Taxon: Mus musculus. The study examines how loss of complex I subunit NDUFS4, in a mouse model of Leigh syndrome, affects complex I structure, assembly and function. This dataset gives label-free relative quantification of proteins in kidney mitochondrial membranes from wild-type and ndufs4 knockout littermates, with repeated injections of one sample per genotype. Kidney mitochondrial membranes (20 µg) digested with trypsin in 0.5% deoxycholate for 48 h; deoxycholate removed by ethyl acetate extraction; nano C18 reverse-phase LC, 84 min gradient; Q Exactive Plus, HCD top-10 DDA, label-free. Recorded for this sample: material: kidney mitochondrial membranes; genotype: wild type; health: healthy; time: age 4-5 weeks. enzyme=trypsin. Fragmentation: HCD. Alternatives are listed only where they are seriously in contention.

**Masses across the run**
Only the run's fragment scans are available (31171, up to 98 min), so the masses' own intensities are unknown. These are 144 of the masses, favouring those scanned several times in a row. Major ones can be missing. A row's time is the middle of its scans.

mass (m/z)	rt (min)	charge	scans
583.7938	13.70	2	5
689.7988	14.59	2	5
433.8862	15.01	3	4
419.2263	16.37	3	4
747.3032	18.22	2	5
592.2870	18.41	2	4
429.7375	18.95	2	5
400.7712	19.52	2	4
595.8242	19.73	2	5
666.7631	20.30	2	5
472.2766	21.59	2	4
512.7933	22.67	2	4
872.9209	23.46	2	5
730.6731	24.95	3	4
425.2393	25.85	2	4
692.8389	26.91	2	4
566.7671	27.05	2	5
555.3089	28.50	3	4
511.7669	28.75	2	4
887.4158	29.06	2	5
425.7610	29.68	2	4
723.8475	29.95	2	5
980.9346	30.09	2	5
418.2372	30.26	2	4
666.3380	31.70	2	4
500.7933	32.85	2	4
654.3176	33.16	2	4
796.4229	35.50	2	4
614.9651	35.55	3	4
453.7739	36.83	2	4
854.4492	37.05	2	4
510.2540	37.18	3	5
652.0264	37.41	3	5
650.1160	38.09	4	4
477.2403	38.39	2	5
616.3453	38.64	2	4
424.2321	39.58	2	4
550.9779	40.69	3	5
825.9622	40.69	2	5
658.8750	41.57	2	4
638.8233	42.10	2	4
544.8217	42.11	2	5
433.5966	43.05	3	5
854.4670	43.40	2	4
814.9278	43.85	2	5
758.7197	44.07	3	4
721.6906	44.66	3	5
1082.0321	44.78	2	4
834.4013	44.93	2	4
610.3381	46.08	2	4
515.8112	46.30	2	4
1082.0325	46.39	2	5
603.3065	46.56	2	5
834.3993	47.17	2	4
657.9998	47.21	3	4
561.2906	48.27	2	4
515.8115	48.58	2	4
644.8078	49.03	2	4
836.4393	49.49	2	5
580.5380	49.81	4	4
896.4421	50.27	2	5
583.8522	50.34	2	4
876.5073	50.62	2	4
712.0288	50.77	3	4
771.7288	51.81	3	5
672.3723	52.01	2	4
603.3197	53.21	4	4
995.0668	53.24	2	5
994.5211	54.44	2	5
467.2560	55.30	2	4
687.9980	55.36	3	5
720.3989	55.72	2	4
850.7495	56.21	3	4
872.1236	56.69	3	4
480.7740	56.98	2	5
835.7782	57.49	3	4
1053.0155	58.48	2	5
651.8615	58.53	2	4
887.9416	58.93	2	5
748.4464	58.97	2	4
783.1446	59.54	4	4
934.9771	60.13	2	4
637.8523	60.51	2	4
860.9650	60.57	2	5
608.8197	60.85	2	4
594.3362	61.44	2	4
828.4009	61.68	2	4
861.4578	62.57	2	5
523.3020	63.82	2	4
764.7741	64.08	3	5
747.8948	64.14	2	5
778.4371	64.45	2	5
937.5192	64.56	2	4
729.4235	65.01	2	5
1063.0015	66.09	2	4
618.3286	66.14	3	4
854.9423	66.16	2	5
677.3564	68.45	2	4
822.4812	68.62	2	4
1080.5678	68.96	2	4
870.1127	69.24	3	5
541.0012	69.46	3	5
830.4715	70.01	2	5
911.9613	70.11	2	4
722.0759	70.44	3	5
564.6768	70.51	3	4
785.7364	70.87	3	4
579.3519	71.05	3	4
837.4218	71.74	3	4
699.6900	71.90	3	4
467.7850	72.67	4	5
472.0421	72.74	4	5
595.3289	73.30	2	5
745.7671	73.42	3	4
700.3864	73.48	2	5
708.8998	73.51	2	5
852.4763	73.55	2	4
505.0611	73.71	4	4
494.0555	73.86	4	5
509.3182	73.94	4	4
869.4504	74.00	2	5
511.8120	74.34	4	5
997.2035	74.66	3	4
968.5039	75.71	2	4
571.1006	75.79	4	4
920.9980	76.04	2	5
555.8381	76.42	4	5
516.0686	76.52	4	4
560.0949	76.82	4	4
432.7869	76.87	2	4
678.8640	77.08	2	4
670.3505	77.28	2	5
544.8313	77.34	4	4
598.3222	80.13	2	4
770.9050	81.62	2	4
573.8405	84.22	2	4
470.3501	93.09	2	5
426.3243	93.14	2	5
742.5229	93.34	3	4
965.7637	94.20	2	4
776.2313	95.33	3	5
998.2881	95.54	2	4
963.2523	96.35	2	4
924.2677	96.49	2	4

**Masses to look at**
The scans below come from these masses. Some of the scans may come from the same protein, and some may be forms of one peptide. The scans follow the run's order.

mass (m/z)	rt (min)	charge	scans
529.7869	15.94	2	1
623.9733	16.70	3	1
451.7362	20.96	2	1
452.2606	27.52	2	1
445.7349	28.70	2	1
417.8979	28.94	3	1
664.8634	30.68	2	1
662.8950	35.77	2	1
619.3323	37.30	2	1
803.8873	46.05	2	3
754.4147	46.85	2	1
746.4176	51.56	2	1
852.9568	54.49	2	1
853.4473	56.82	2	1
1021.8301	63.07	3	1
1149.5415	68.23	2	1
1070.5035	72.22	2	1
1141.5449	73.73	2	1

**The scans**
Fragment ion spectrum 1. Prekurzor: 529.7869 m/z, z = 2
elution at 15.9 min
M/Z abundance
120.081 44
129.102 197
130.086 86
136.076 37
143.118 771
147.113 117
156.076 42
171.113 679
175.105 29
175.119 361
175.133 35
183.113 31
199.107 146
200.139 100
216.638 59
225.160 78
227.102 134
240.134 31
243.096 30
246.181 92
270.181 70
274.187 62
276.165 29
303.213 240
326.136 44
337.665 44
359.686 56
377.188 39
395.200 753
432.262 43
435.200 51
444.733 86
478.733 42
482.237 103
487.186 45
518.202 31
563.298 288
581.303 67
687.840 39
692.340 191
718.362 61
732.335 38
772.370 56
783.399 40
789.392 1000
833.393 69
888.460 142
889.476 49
Proposed peptide: AVVPEMEKR
Conf.: very high, 99%
Protein: Dehydrogenase/reductase SDR family member 4 (Dhrs4, Q99LB2)
Interpreted peaks: a2 = 143.118; b2 = 171.113; y1 = 175.119; PE-28 internal = 199.107; PE internal = 227.102; b3 = 270.181; y2 = 303.213; y5-18^2 = 337.665; y6^2 = 395.200; y7^2 = 444.733; PEME internal = 487.186; y4 = 563.298; y5 = 692.340; y6-17 = 772.370; y6 = 789.392; y7 = 888.460

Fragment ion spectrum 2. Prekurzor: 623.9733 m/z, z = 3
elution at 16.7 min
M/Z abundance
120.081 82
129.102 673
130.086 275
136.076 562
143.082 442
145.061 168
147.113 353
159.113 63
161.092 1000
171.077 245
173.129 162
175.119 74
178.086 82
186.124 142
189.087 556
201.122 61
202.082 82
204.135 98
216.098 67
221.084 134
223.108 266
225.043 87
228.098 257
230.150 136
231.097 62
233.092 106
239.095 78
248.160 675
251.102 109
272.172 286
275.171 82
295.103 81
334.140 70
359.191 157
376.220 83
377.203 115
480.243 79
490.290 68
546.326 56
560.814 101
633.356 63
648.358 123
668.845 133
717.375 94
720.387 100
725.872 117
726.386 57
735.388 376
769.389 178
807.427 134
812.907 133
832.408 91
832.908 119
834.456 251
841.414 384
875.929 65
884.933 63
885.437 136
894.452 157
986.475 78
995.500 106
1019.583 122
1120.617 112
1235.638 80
Proposed peptide: TSGSSNTDTGKVSGTLETK
Conf.: very high, 99%
Protein: Non-selective voltage-gated ion channel VDAC2 (Vdac2, Q60930)
Interpreted peaks: y1-18 = 129.102; y1-17 = 130.086; SG internal = 145.061; y1 = 147.113; a2 = 161.092; b2-18 = 171.077; GK internal = 186.124; b2 = 189.087; SN internal = 202.082; NT internal = 216.098; b3-18 = 228.098; y2-18 = 230.150; ET internal = 231.097; y2 = 248.160; y3-18 = 359.191; y3 = 377.203; y4 = 490.290; y11^2 = 560.814; y6 = 648.358; y13^2 = 668.845; y7-18 = 717.375; y14^2 = 725.872; y7 = 735.388; y15^2 = 769.389; y16^2 = 812.907; y17-18^2 = 832.408; y17-17^2 = 832.908; y8 = 834.456; y17^2 = 841.414; y18-18^2 = 875.929; y18^2 = 884.933; y11 = 1120.617; y12 = 1235.638

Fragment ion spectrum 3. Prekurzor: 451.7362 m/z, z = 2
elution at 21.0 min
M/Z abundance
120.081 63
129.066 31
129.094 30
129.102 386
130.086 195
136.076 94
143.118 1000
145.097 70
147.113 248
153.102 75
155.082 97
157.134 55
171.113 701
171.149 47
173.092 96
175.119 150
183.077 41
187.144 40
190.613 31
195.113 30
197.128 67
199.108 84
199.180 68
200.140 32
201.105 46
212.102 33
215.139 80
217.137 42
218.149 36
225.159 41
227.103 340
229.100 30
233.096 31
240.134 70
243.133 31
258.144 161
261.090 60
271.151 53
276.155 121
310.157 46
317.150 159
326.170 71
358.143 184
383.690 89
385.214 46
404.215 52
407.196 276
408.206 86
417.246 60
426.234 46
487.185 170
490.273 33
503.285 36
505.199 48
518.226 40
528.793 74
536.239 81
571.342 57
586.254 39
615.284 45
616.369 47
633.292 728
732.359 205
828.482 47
Against scan 1, the neutral mass is about 156.10 Da lighter. Recurring here: scan 1's b2. Moved by the same mass, divided by the ion's charge: that scan's y2 to 147.113 (y1 here), y4 to 407.196 (y3 here), y5 to 536.239 (y4 here), y6 to 633.292 (y5 here), y6^2 to 317.150 (y5^2 here).
Proposed peptide: AVVPEMEK
Conf.: very high, 99%
Protein: Dehydrogenase/reductase SDR family member 4 (Dhrs4, Q99LB2)
Interpreted peaks: y1-18 = 129.102; y1-17 = 130.086; a2 = 143.118; y1 = 147.113; b2-18 = 153.102; b2 = 171.113; VP internal = 197.128; PE-28 internal = 199.108; PE internal = 227.103; EM-28 internal = 233.096; y2-18 = 258.144; EM internal = 261.090; y2 = 276.155; y5^2 = 317.150; VPE internal = 326.170; PEM internal = 358.143; y3 = 407.196; PEME internal = 487.185; y4-18 = 518.226; y4 = 536.239; y5-18 = 615.284; y5 = 633.292; y6 = 732.359

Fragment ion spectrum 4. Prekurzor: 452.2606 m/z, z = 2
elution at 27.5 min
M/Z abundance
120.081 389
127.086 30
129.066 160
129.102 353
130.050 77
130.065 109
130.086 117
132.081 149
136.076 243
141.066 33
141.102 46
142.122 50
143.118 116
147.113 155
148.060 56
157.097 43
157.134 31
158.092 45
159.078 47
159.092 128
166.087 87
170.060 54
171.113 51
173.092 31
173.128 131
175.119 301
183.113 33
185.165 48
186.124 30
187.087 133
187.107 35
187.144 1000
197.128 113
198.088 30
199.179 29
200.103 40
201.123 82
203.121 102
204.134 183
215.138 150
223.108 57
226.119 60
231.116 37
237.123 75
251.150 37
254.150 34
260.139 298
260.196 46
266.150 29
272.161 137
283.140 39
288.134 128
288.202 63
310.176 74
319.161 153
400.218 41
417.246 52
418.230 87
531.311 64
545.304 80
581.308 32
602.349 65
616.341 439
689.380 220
Proposed peptide: TLSALVDGK
Conf.: very high, 99%
Protein: Non-selective voltage-gated ion channel VDAC2 (Vdac2, Q60930)
Interpreted peaks: y1-18 = 129.102; y1-17 = 130.086; y1 = 147.113; y2-18 = 186.124; y2-17 = 187.107; a2 = 187.144; b2-18 = 197.128; y2 = 204.134; b2 = 215.138; LSA-18 internal = 254.150; LSA internal = 272.161; y3 = 319.161; y4-18 = 400.218; y4 = 418.230; y5 = 531.311; y6 = 602.349; y7 = 689.380

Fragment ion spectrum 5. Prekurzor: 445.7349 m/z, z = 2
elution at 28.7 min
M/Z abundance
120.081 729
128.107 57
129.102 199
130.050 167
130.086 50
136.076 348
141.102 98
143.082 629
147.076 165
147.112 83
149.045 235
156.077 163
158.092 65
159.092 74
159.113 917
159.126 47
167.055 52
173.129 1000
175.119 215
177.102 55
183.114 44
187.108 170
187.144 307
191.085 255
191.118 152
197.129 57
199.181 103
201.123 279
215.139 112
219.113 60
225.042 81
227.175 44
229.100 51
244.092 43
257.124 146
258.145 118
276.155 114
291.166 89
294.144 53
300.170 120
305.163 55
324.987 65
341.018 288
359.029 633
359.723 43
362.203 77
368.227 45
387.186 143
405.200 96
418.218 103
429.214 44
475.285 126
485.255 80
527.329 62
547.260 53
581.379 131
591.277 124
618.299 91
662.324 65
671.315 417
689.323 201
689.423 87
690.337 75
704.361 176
Proposed peptide: SVLWEEK
Conf.: high, 85%
Also possible: none of these (very low, 15%)
Protein: Dehydrogenase/reductase SDR family member 4 (Dhrs4, Q99LB2)
Interpreted peaks: y1-18 = 129.102; y1-17 = 130.086; y1 = 147.112; immonium W = 159.092; a2 = 159.113; b2 = 187.108; y2-18 = 258.145; y2 = 276.155; y3-18 = 387.186; y3 = 405.200; y4 = 591.277; y5 = 704.361

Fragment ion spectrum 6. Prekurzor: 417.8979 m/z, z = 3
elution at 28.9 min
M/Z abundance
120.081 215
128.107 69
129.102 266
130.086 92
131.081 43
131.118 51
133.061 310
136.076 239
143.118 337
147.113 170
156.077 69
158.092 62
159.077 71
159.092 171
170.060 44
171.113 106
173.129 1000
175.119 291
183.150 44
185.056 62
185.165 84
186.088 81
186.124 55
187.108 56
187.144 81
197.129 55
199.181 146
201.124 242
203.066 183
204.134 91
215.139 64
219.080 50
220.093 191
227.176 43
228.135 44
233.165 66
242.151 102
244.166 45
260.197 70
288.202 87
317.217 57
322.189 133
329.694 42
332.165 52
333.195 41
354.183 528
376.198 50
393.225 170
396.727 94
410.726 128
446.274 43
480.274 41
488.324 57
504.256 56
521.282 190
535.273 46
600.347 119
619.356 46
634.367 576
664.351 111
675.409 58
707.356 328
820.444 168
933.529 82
Proposed peptide: RHQGIDILVSN
Conf.: very high, 99%
Protein: Dehydrogenase/reductase SDR family member 4 (Dhrs4, Q99LB2)
Interpreted peaks: y1 = 133.061; y2-17 = 203.066; y2 = 220.093; b6^2 = 354.183; b7^2 = 410.726; b6 = 707.356; b7 = 820.444; b8 = 933.529

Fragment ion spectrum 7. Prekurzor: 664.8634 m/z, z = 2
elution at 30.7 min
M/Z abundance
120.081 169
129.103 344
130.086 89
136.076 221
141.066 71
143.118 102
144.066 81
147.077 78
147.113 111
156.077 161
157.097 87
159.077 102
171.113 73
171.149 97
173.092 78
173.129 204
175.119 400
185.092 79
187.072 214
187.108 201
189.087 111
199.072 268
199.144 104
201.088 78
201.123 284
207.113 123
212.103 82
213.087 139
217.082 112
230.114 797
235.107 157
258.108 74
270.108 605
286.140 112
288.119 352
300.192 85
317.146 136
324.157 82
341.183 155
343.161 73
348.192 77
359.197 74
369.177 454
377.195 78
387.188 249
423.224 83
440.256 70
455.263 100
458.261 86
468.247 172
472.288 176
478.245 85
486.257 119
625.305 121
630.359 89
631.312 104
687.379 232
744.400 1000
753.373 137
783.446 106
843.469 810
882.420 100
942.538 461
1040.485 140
Proposed peptide: GETVVVGGGTPSRL
Conf.: very high, 99%
Protein: Dehydrogenase/reductase SDR family member 4 (Dhrs4, Q99LB2)
Interpreted peaks: VG-28 internal = 129.103; VG internal = 157.097; a2 = 159.077; VV-28 internal = 171.149; TV-28 internal = 173.129; PS internal = 185.092; b2 = 187.072; VV internal = 199.144; TV internal = 201.123; b3-18 = 270.108; TPS internal = 286.140; b3 = 288.119; TVV internal = 300.192; GTPS internal = 343.161; b4-18 = 369.177; b4 = 387.188; y4-17 = 455.263; a5 = 458.261; b5-18 = 468.247; y4 = 472.288; b5 = 486.257; y6 = 630.359; y7 = 687.379; y8 = 744.400; y9 = 843.469; y10 = 942.538

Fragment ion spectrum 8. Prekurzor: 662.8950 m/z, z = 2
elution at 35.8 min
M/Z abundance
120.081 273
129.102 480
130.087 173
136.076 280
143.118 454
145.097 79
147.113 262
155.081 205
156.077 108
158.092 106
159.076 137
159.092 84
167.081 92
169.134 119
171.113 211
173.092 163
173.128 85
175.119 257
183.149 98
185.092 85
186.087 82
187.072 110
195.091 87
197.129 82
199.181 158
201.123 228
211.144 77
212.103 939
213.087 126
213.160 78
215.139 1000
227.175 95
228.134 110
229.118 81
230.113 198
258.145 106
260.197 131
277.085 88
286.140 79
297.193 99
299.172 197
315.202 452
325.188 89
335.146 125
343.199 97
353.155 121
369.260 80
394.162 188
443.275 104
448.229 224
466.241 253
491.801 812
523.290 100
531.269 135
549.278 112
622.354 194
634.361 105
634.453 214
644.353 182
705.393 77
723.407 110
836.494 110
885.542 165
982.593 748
Proposed peptide: ATGLPPSQIVTIK
Conf.: very high, 99%
Protein: Acyl-coenzyme A amino acid N-acyltransferase 1 (Acnat1, A2AKK5) (or a close relative)
Interpreted peaks: y1-18 = 129.102; y1-17 = 130.087; a2 = 145.097; y1 = 147.113; b2-18 = 155.081; b2 = 173.092; b3-18 = 212.103; b3 = 230.113; y2 = 260.197; a4 = 315.202; b4-18 = 325.188; b4 = 343.199; y8^2 = 443.275; y9^2 = 491.801; PPSQI internal = 523.290; PPSQIV internal = 622.354; y8 = 885.542; y9 = 982.593

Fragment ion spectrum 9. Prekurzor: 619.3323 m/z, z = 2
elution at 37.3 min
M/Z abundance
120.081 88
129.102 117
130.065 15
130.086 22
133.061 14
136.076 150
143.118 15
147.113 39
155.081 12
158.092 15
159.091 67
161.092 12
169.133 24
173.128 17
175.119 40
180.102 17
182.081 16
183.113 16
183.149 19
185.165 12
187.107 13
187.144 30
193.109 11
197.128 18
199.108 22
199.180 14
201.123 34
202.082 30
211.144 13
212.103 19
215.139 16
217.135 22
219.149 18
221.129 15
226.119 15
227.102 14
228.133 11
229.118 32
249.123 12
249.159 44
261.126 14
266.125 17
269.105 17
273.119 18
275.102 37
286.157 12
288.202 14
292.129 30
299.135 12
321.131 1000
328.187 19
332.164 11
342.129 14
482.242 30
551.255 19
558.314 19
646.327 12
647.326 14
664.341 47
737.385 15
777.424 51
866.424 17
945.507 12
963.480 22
Proposed peptide: HQGIDILVSNAA
Conf.: moderate, 75%
Also possible: none of these (very low, 25%)
Protein: Dehydrogenase/reductase SDR family member 4 (Dhrs4, Q99LB2), if the peptide is right
Interpreted peaks: y2 = 161.092; b2 = 266.125; b5 = 551.255; b6-18 = 646.327; b6 = 664.341; b7 = 777.424; b9-18 = 945.507

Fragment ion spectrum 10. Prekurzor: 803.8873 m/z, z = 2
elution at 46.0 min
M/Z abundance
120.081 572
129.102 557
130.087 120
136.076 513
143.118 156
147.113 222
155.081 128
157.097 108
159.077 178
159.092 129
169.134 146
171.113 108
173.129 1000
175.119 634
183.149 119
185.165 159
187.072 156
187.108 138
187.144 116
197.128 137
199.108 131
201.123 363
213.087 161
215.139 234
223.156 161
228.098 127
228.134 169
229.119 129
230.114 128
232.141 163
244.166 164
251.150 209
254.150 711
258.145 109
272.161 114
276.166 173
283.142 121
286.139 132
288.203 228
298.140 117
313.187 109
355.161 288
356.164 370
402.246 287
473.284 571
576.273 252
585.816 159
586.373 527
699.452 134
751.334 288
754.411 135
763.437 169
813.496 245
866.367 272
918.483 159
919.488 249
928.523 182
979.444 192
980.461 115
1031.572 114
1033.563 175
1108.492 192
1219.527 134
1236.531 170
Proposed peptide: GTLVQELDFENEGR
Conf.: very high, 99%
Protein: Uncharacterized aarF domain-containing protein kinase 5 (Adck5, Q80V03)
Interpreted peaks: immonium F = 120.081; b2 = 159.077; y1 = 175.119; y2 = 232.141; a3 = 244.166; b3-18 = 254.150; b3 = 272.161; y6 = 751.334; y7 = 866.367; y8 = 979.444; y9 = 1108.492; y10-17 = 1219.527

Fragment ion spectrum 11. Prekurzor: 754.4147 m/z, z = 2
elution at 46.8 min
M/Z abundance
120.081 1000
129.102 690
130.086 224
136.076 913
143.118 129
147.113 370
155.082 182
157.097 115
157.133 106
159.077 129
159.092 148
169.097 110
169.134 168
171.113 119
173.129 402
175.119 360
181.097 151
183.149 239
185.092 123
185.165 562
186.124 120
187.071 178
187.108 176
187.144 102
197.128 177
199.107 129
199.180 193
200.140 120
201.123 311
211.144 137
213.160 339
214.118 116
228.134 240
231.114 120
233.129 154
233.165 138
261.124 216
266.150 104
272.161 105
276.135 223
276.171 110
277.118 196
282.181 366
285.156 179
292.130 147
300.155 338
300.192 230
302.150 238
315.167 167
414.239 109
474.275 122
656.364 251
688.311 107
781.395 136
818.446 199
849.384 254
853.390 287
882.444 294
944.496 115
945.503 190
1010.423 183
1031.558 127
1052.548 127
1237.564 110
Proposed peptide: VLSINVTATAM(ox)MIK
Conf.: low, 60%
Also possible: VLSINVTATAMM(ox)IK (very low, 30%)
Protein: Dehydrogenase/reductase SDR family member 4 (Dhrs4, Q99LB2)
Interpreted peaks under the best match: y1-18 = 129.102; y1-17 = 130.086; y1 = 147.113; a2 = 185.165; b2 = 213.160; b3-18 = 282.181; b3 = 300.192; y4-64 = 474.275; y7 = 781.395; y8-64 = 818.446; y8 = 882.444; y10-64 = 1031.558

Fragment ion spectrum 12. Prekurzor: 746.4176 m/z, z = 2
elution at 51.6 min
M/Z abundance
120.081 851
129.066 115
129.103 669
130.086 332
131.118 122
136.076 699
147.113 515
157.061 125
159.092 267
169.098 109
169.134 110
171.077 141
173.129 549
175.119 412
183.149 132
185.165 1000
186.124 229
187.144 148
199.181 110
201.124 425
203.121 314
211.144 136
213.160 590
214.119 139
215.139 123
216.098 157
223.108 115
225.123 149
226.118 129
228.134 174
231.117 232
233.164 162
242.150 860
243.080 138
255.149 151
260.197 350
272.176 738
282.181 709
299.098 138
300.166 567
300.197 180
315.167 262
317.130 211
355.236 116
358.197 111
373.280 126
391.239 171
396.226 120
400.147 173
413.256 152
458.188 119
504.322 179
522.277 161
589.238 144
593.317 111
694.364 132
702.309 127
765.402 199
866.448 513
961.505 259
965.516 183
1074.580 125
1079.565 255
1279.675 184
Proposed peptide: VLSINVTATAMMIK
Conf.: very high, 99%
Protein: Dehydrogenase/reductase SDR family member 4 (Dhrs4, Q99LB2)
Interpreted peaks: y1-18 = 129.103; y1-17 = 130.086; y1 = 147.113; a2 = 185.165; b2 = 213.160; y2 = 260.197; b3-18 = 282.181; SIN internal = 315.167; y3 = 391.239; y4 = 522.277; y5 = 593.317; y6 = 694.364; y7 = 765.402; y8 = 866.448; y9 = 965.516; y10 = 1079.565; y12 = 1279.675

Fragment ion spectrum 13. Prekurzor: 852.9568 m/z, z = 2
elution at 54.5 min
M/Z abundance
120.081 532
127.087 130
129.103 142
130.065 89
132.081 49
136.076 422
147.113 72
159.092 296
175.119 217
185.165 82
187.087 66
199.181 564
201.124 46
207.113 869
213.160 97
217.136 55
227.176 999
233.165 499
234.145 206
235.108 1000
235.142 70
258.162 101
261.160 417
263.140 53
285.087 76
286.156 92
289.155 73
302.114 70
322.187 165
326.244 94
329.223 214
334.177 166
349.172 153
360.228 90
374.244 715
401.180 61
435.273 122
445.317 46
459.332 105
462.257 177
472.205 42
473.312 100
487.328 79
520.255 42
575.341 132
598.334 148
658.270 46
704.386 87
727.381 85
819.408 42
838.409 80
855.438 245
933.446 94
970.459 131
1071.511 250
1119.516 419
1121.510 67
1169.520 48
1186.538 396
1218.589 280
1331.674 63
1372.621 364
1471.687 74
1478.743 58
Proposed peptide: ILFIVGENDELLDSK
Conf.: very high, 99%
Protein: Acyl-coenzyme A amino acid N-acyltransferase 1 (Acnat1, A2AKK5)
Interpreted peaks: immonium F = 120.081; y1-18 = 129.103; y1 = 147.113; a2 = 199.181; b2 = 227.176; y2 = 234.145; y3 = 349.172; FIV internal = 360.228; b3 = 374.244; a4 = 459.332; y4 = 462.257; NDEL internal = 472.205; LFIV internal = 473.312; b4 = 487.328; y5 = 575.341; y6 = 704.386; y7 = 819.408; y8 = 933.446; y10 = 1119.516; y11 = 1218.589; y12 = 1331.674; y13 = 1478.743
Further peaks fit a co-eluting peptide: AYVWDTDQEYLFR/2 at m/z 853.39, with y1 = 175.119; b2 = 235.108; y2 = 322.187; b3 = 334.177; y3 = 435.273; b4 = 520.255; y4 = 598.334; y5 = 727.381; y6 = 855.438; y7 = 970.459; y8 = 1071.511; y9 = 1186.538; y10 = 1372.621; y11 = 1471.687

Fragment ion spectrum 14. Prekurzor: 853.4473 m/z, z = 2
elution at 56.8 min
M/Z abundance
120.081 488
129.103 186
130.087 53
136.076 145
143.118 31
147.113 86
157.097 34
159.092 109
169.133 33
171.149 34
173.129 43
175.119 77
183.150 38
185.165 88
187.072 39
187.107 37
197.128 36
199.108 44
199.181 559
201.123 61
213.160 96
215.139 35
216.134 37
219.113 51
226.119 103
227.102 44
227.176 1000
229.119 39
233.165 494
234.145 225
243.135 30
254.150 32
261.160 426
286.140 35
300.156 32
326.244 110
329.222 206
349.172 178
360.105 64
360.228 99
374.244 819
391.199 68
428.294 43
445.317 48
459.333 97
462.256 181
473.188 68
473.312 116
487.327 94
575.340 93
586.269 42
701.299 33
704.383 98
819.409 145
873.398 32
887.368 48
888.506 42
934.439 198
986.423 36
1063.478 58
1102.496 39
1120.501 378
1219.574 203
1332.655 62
Compared with scan 13, the neutral mass is about 0.98 Da heavier. The peaks in common include scan 13's b4, y1, y2, y3, y4, y5, y6 and y7. Moved by the same mass: scan 13's y8 to 934.439, y10 to 1120.501, y11 to 1219.574, y12 to 1332.655.
Proposed peptide: ILFIVGEN(deam)DELLDSK
Conf.: very high, 99%
Protein: Acyl-coenzyme A amino acid N-acyltransferase 1 (Acnat1, A2AKK5)
Interpreted peaks: immonium F = 120.081; y1-18 = 129.103; y1-17 = 130.087; y1 = 147.113; VG internal = 157.097; IV-28 internal = 185.165; GE internal = 187.072; a2 = 199.181; LD-28 internal = 201.123; IV internal = 213.160; EL-28 internal = 215.139; y2-18 = 216.134; b2 = 227.176; LD internal = 229.119; LF-28 internal = 233.165; y2 = 234.145; EL internal = 243.135; LF internal = 261.160; VGE internal = 286.140; y3 = 349.172; EN(deam)D internal = 360.105; FIV internal = 360.228; b3 = 374.244; a4 = 459.333; y4 = 462.256; N(deam)DEL internal = 473.188; LFIV internal = 473.312; b4 = 487.327; y5 = 575.340; y6 = 704.383; y7 = 819.409; y8 = 934.439; y9 = 1063.478; y10-18 = 1102.496; y10 = 1120.501; y11 = 1219.574; y12 = 1332.655

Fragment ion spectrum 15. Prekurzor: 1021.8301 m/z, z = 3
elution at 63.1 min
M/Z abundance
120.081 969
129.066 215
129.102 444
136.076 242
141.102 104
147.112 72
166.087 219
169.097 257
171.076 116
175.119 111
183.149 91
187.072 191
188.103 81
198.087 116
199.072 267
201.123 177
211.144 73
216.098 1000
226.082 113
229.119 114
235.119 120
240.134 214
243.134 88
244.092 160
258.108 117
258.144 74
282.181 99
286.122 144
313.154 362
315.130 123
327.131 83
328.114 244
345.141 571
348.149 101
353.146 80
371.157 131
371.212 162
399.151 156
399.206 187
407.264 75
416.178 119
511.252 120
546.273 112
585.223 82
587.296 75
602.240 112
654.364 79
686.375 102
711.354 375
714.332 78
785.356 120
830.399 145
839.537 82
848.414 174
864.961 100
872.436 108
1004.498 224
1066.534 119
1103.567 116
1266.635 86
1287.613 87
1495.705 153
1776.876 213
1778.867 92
Proposed peptide: TNEAGEVDLEKTPALGGDYVGVHPMGLFF
Conf.: high, 90%
Protein: Acyl-coenzyme A amino acid N-acyltransferase 1 (Acnat1, A2AKK5) (or a close relative)
Interpreted peaks: immonium F = 120.081; AG internal = 129.066; immonium Y = 136.076; PA-28 internal = 141.102; y1 = 166.087; PA internal = 169.097; GE internal = 187.072; a2 = 188.103; b2-18 = 198.087; b2-17 = 199.072; EV-28 internal = 201.123; b2 = 216.098; NE-18 internal = 226.082; EV internal = 229.119; HP internal = 235.119; EK-18 internal = 240.134; LE internal = 243.134; NE internal = 244.092; EAG internal = 258.108; EK internal = 258.144; PAL internal = 282.181; PMG internal = 286.122; y2 = 313.154; NEA internal = 315.130; b3-18 = 327.131; b3-17 = 328.114; b3 = 345.141; b4-17 = 399.151; PMGL internal = 399.206; b4 = 416.178; PALGGD internal = 511.252; PMGLF internal = 546.273; b6 = 602.240; y6 = 711.354; y7 = 848.414; y9 = 1004.498; y10 = 1103.567; y11 = 1266.635; b12 = 1287.613; y14 = 1495.705; y17 = 1776.876

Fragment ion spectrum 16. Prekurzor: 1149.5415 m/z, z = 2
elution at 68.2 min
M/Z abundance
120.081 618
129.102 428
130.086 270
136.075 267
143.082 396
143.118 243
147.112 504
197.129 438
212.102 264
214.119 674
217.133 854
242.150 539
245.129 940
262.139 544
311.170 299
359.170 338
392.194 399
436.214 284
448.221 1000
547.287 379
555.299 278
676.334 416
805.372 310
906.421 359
Proposed peptide: AAVNPFFGNLM(ox)DVTEEVWDK
Conf.: high, 90%
Protein: Dehydrogenase/reductase SDR family member 4 (Dhrs4, Q99LB2)
Interpreted peaks: immonium F = 120.081; y1-18 = 129.102; y1-17 = 130.086; b2 = 143.082; y1 = 147.112; NP internal = 212.102; VN internal = 214.119; PF-28 internal = 217.133; b3 = 242.150; PF internal = 245.129; y2 = 262.139; VNP internal = 311.170; NPF internal = 359.170; PFF internal = 392.194; y3 = 448.221; y4 = 547.287; y5 = 676.334; y6 = 805.372; y7 = 906.421

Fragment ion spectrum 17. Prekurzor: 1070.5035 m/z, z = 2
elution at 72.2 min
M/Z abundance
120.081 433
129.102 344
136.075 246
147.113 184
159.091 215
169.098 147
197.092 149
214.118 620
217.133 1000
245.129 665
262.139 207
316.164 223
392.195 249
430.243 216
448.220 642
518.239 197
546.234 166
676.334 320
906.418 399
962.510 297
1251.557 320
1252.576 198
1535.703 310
Against scan 16, this peptide measures about 158.08 Da lighter. Shared peaks include scan 16's y1, y2, y3, y5 and y7.
Proposed peptide: VNPFFGNLMDVTEEVWDK
Conf.: high, 90%
Protein: Dehydrogenase/reductase SDR family member 4 (Dhrs4, Q99LB2)
Interpreted peaks: immonium F = 120.081; y1-18 = 129.102; y1 = 147.113; immonium W = 159.091; b2-17 = 197.092; b2 = 214.118; PF-28 internal = 217.133; PF internal = 245.129; y2 = 262.139; PFF internal = 392.195; y3 = 448.220; y5 = 676.334; y7 = 906.418; y10 = 1251.557; y13 = 1535.703

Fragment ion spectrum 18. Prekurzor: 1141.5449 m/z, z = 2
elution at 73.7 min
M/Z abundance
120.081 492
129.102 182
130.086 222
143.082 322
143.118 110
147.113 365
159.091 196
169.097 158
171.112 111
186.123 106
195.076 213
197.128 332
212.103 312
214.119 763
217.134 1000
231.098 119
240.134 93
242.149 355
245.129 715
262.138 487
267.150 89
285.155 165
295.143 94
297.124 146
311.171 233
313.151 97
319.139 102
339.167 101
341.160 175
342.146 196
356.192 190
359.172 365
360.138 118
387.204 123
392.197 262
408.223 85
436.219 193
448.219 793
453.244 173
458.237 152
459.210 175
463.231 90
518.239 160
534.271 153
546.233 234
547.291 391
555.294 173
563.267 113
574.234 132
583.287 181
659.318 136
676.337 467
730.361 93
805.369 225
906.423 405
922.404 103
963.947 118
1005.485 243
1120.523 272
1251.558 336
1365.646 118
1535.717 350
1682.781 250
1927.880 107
Against scan 16, the neutral mass is about 15.99 Da lighter. Recurring here: that scan's b3, y1, y2, y3, y4, y5, y6 and y7.
Proposed peptide: AAVNPFFGNLMDVTEEVWDK
Conf.: very high, 99%
Protein: Dehydrogenase/reductase SDR family member 4 (Dhrs4, Q99LB2)
Interpreted peaks: immonium F = 120.081; y1-18 = 129.102; y1-17 = 130.086; b2 = 143.082; AV-28 internal = 143.118; y1 = 147.113; immonium W = 159.091; AV internal = 171.112; VN-28 internal = 186.123; NP internal = 212.103; VN internal = 214.119; PF-28 internal = 217.134; TE internal = 231.098; b3 = 242.149; PF internal = 245.129; y2 = 262.138; FF-28 internal = 267.150; AVN internal = 285.155; FF internal = 295.143; VNP internal = 311.171; FGN internal = 319.139; b4-17 = 339.167; b4 = 356.192; NPF internal = 359.172; TEE internal = 360.138; PFF internal = 392.197; b5-17 = 436.219; y3 = 448.219; b5 = 453.244; VNPF internal = 458.237; VTEE internal = 459.210; y4 = 547.291; b6-17 = 583.287; y5 = 676.337; b7-17 = 730.361; y6 = 805.369; y7 = 906.423; y16^2 = 963.947; y8 = 1005.485; y9 = 1120.523; y10 = 1251.558; y13 = 1535.717; y14 = 1682.781

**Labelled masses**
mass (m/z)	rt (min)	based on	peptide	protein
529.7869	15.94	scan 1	AVVPEMEKR	Dhrs4
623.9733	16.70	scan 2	TSGSSNTDTGKVSGTLETK	Vdac2
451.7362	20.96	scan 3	AVVPEMEK	Dhrs4
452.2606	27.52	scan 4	TLSALVDGK	Vdac2
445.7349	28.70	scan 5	SVLWEEK	Dhrs4
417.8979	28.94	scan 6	RHQGIDILVSN	Dhrs4
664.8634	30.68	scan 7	GETVVVGGGTPSRL	Dhrs4
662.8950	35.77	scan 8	ATGLPPSQIVTIK	Acnat1 (or a close relative)
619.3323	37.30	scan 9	HQGIDILVSNAA (uncertain)	Dhrs4, if the peptide is right
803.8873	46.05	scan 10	GTLVQELDFENEGR	Adck5
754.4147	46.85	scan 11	VLSINVTATAM(ox)MIK (site uncertain)	Dhrs4
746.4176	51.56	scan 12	VLSINVTATAMMIK	Dhrs4
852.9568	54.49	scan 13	ILFIVGENDELLDSK	Acnat1
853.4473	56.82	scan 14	ILFIVGEN(deam)DELLDSK	Acnat1
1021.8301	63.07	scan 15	TNEAGEVDLEKTPALGGDYVGVHPMGLFF	Acnat1 (or a close relative)
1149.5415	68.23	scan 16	AAVNPFFGNLM(ox)DVTEEVWDK	Dhrs4
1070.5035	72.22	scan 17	VNPFFGNLMDVTEEVWDK	Dhrs4
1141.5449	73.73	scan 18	AAVNPFFGNLMDVTEEVWDK	Dhrs4

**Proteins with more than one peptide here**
- Scans 1, 3, 5, 6, 7, 11, 12, 16, 17 and 18: 8 peptides of Dehydrogenase/reductase SDR family member 4 (Dhrs4, Q99LB2). These scans cover residues 107-160, 222-228 and 266-279 of its 279 residues. Scan 9 may belong here too.
- Scans 2 and 4: 2 peptides of Non-selective voltage-gated ion channel VDAC2 (Vdac2, Q60930). These scans cover residues 55-73 and 270-278 of its 295 residues.
- Scans 8, 13, 14 and 15: 3 peptides of Acyl-coenzyme A amino acid N-acyltransferase 1 (Acnat1, A2AKK5). These scans cover residues 22-34, 53-81 and 317-331 of its 416 residues. 2 of the peptides could also come from a close relative.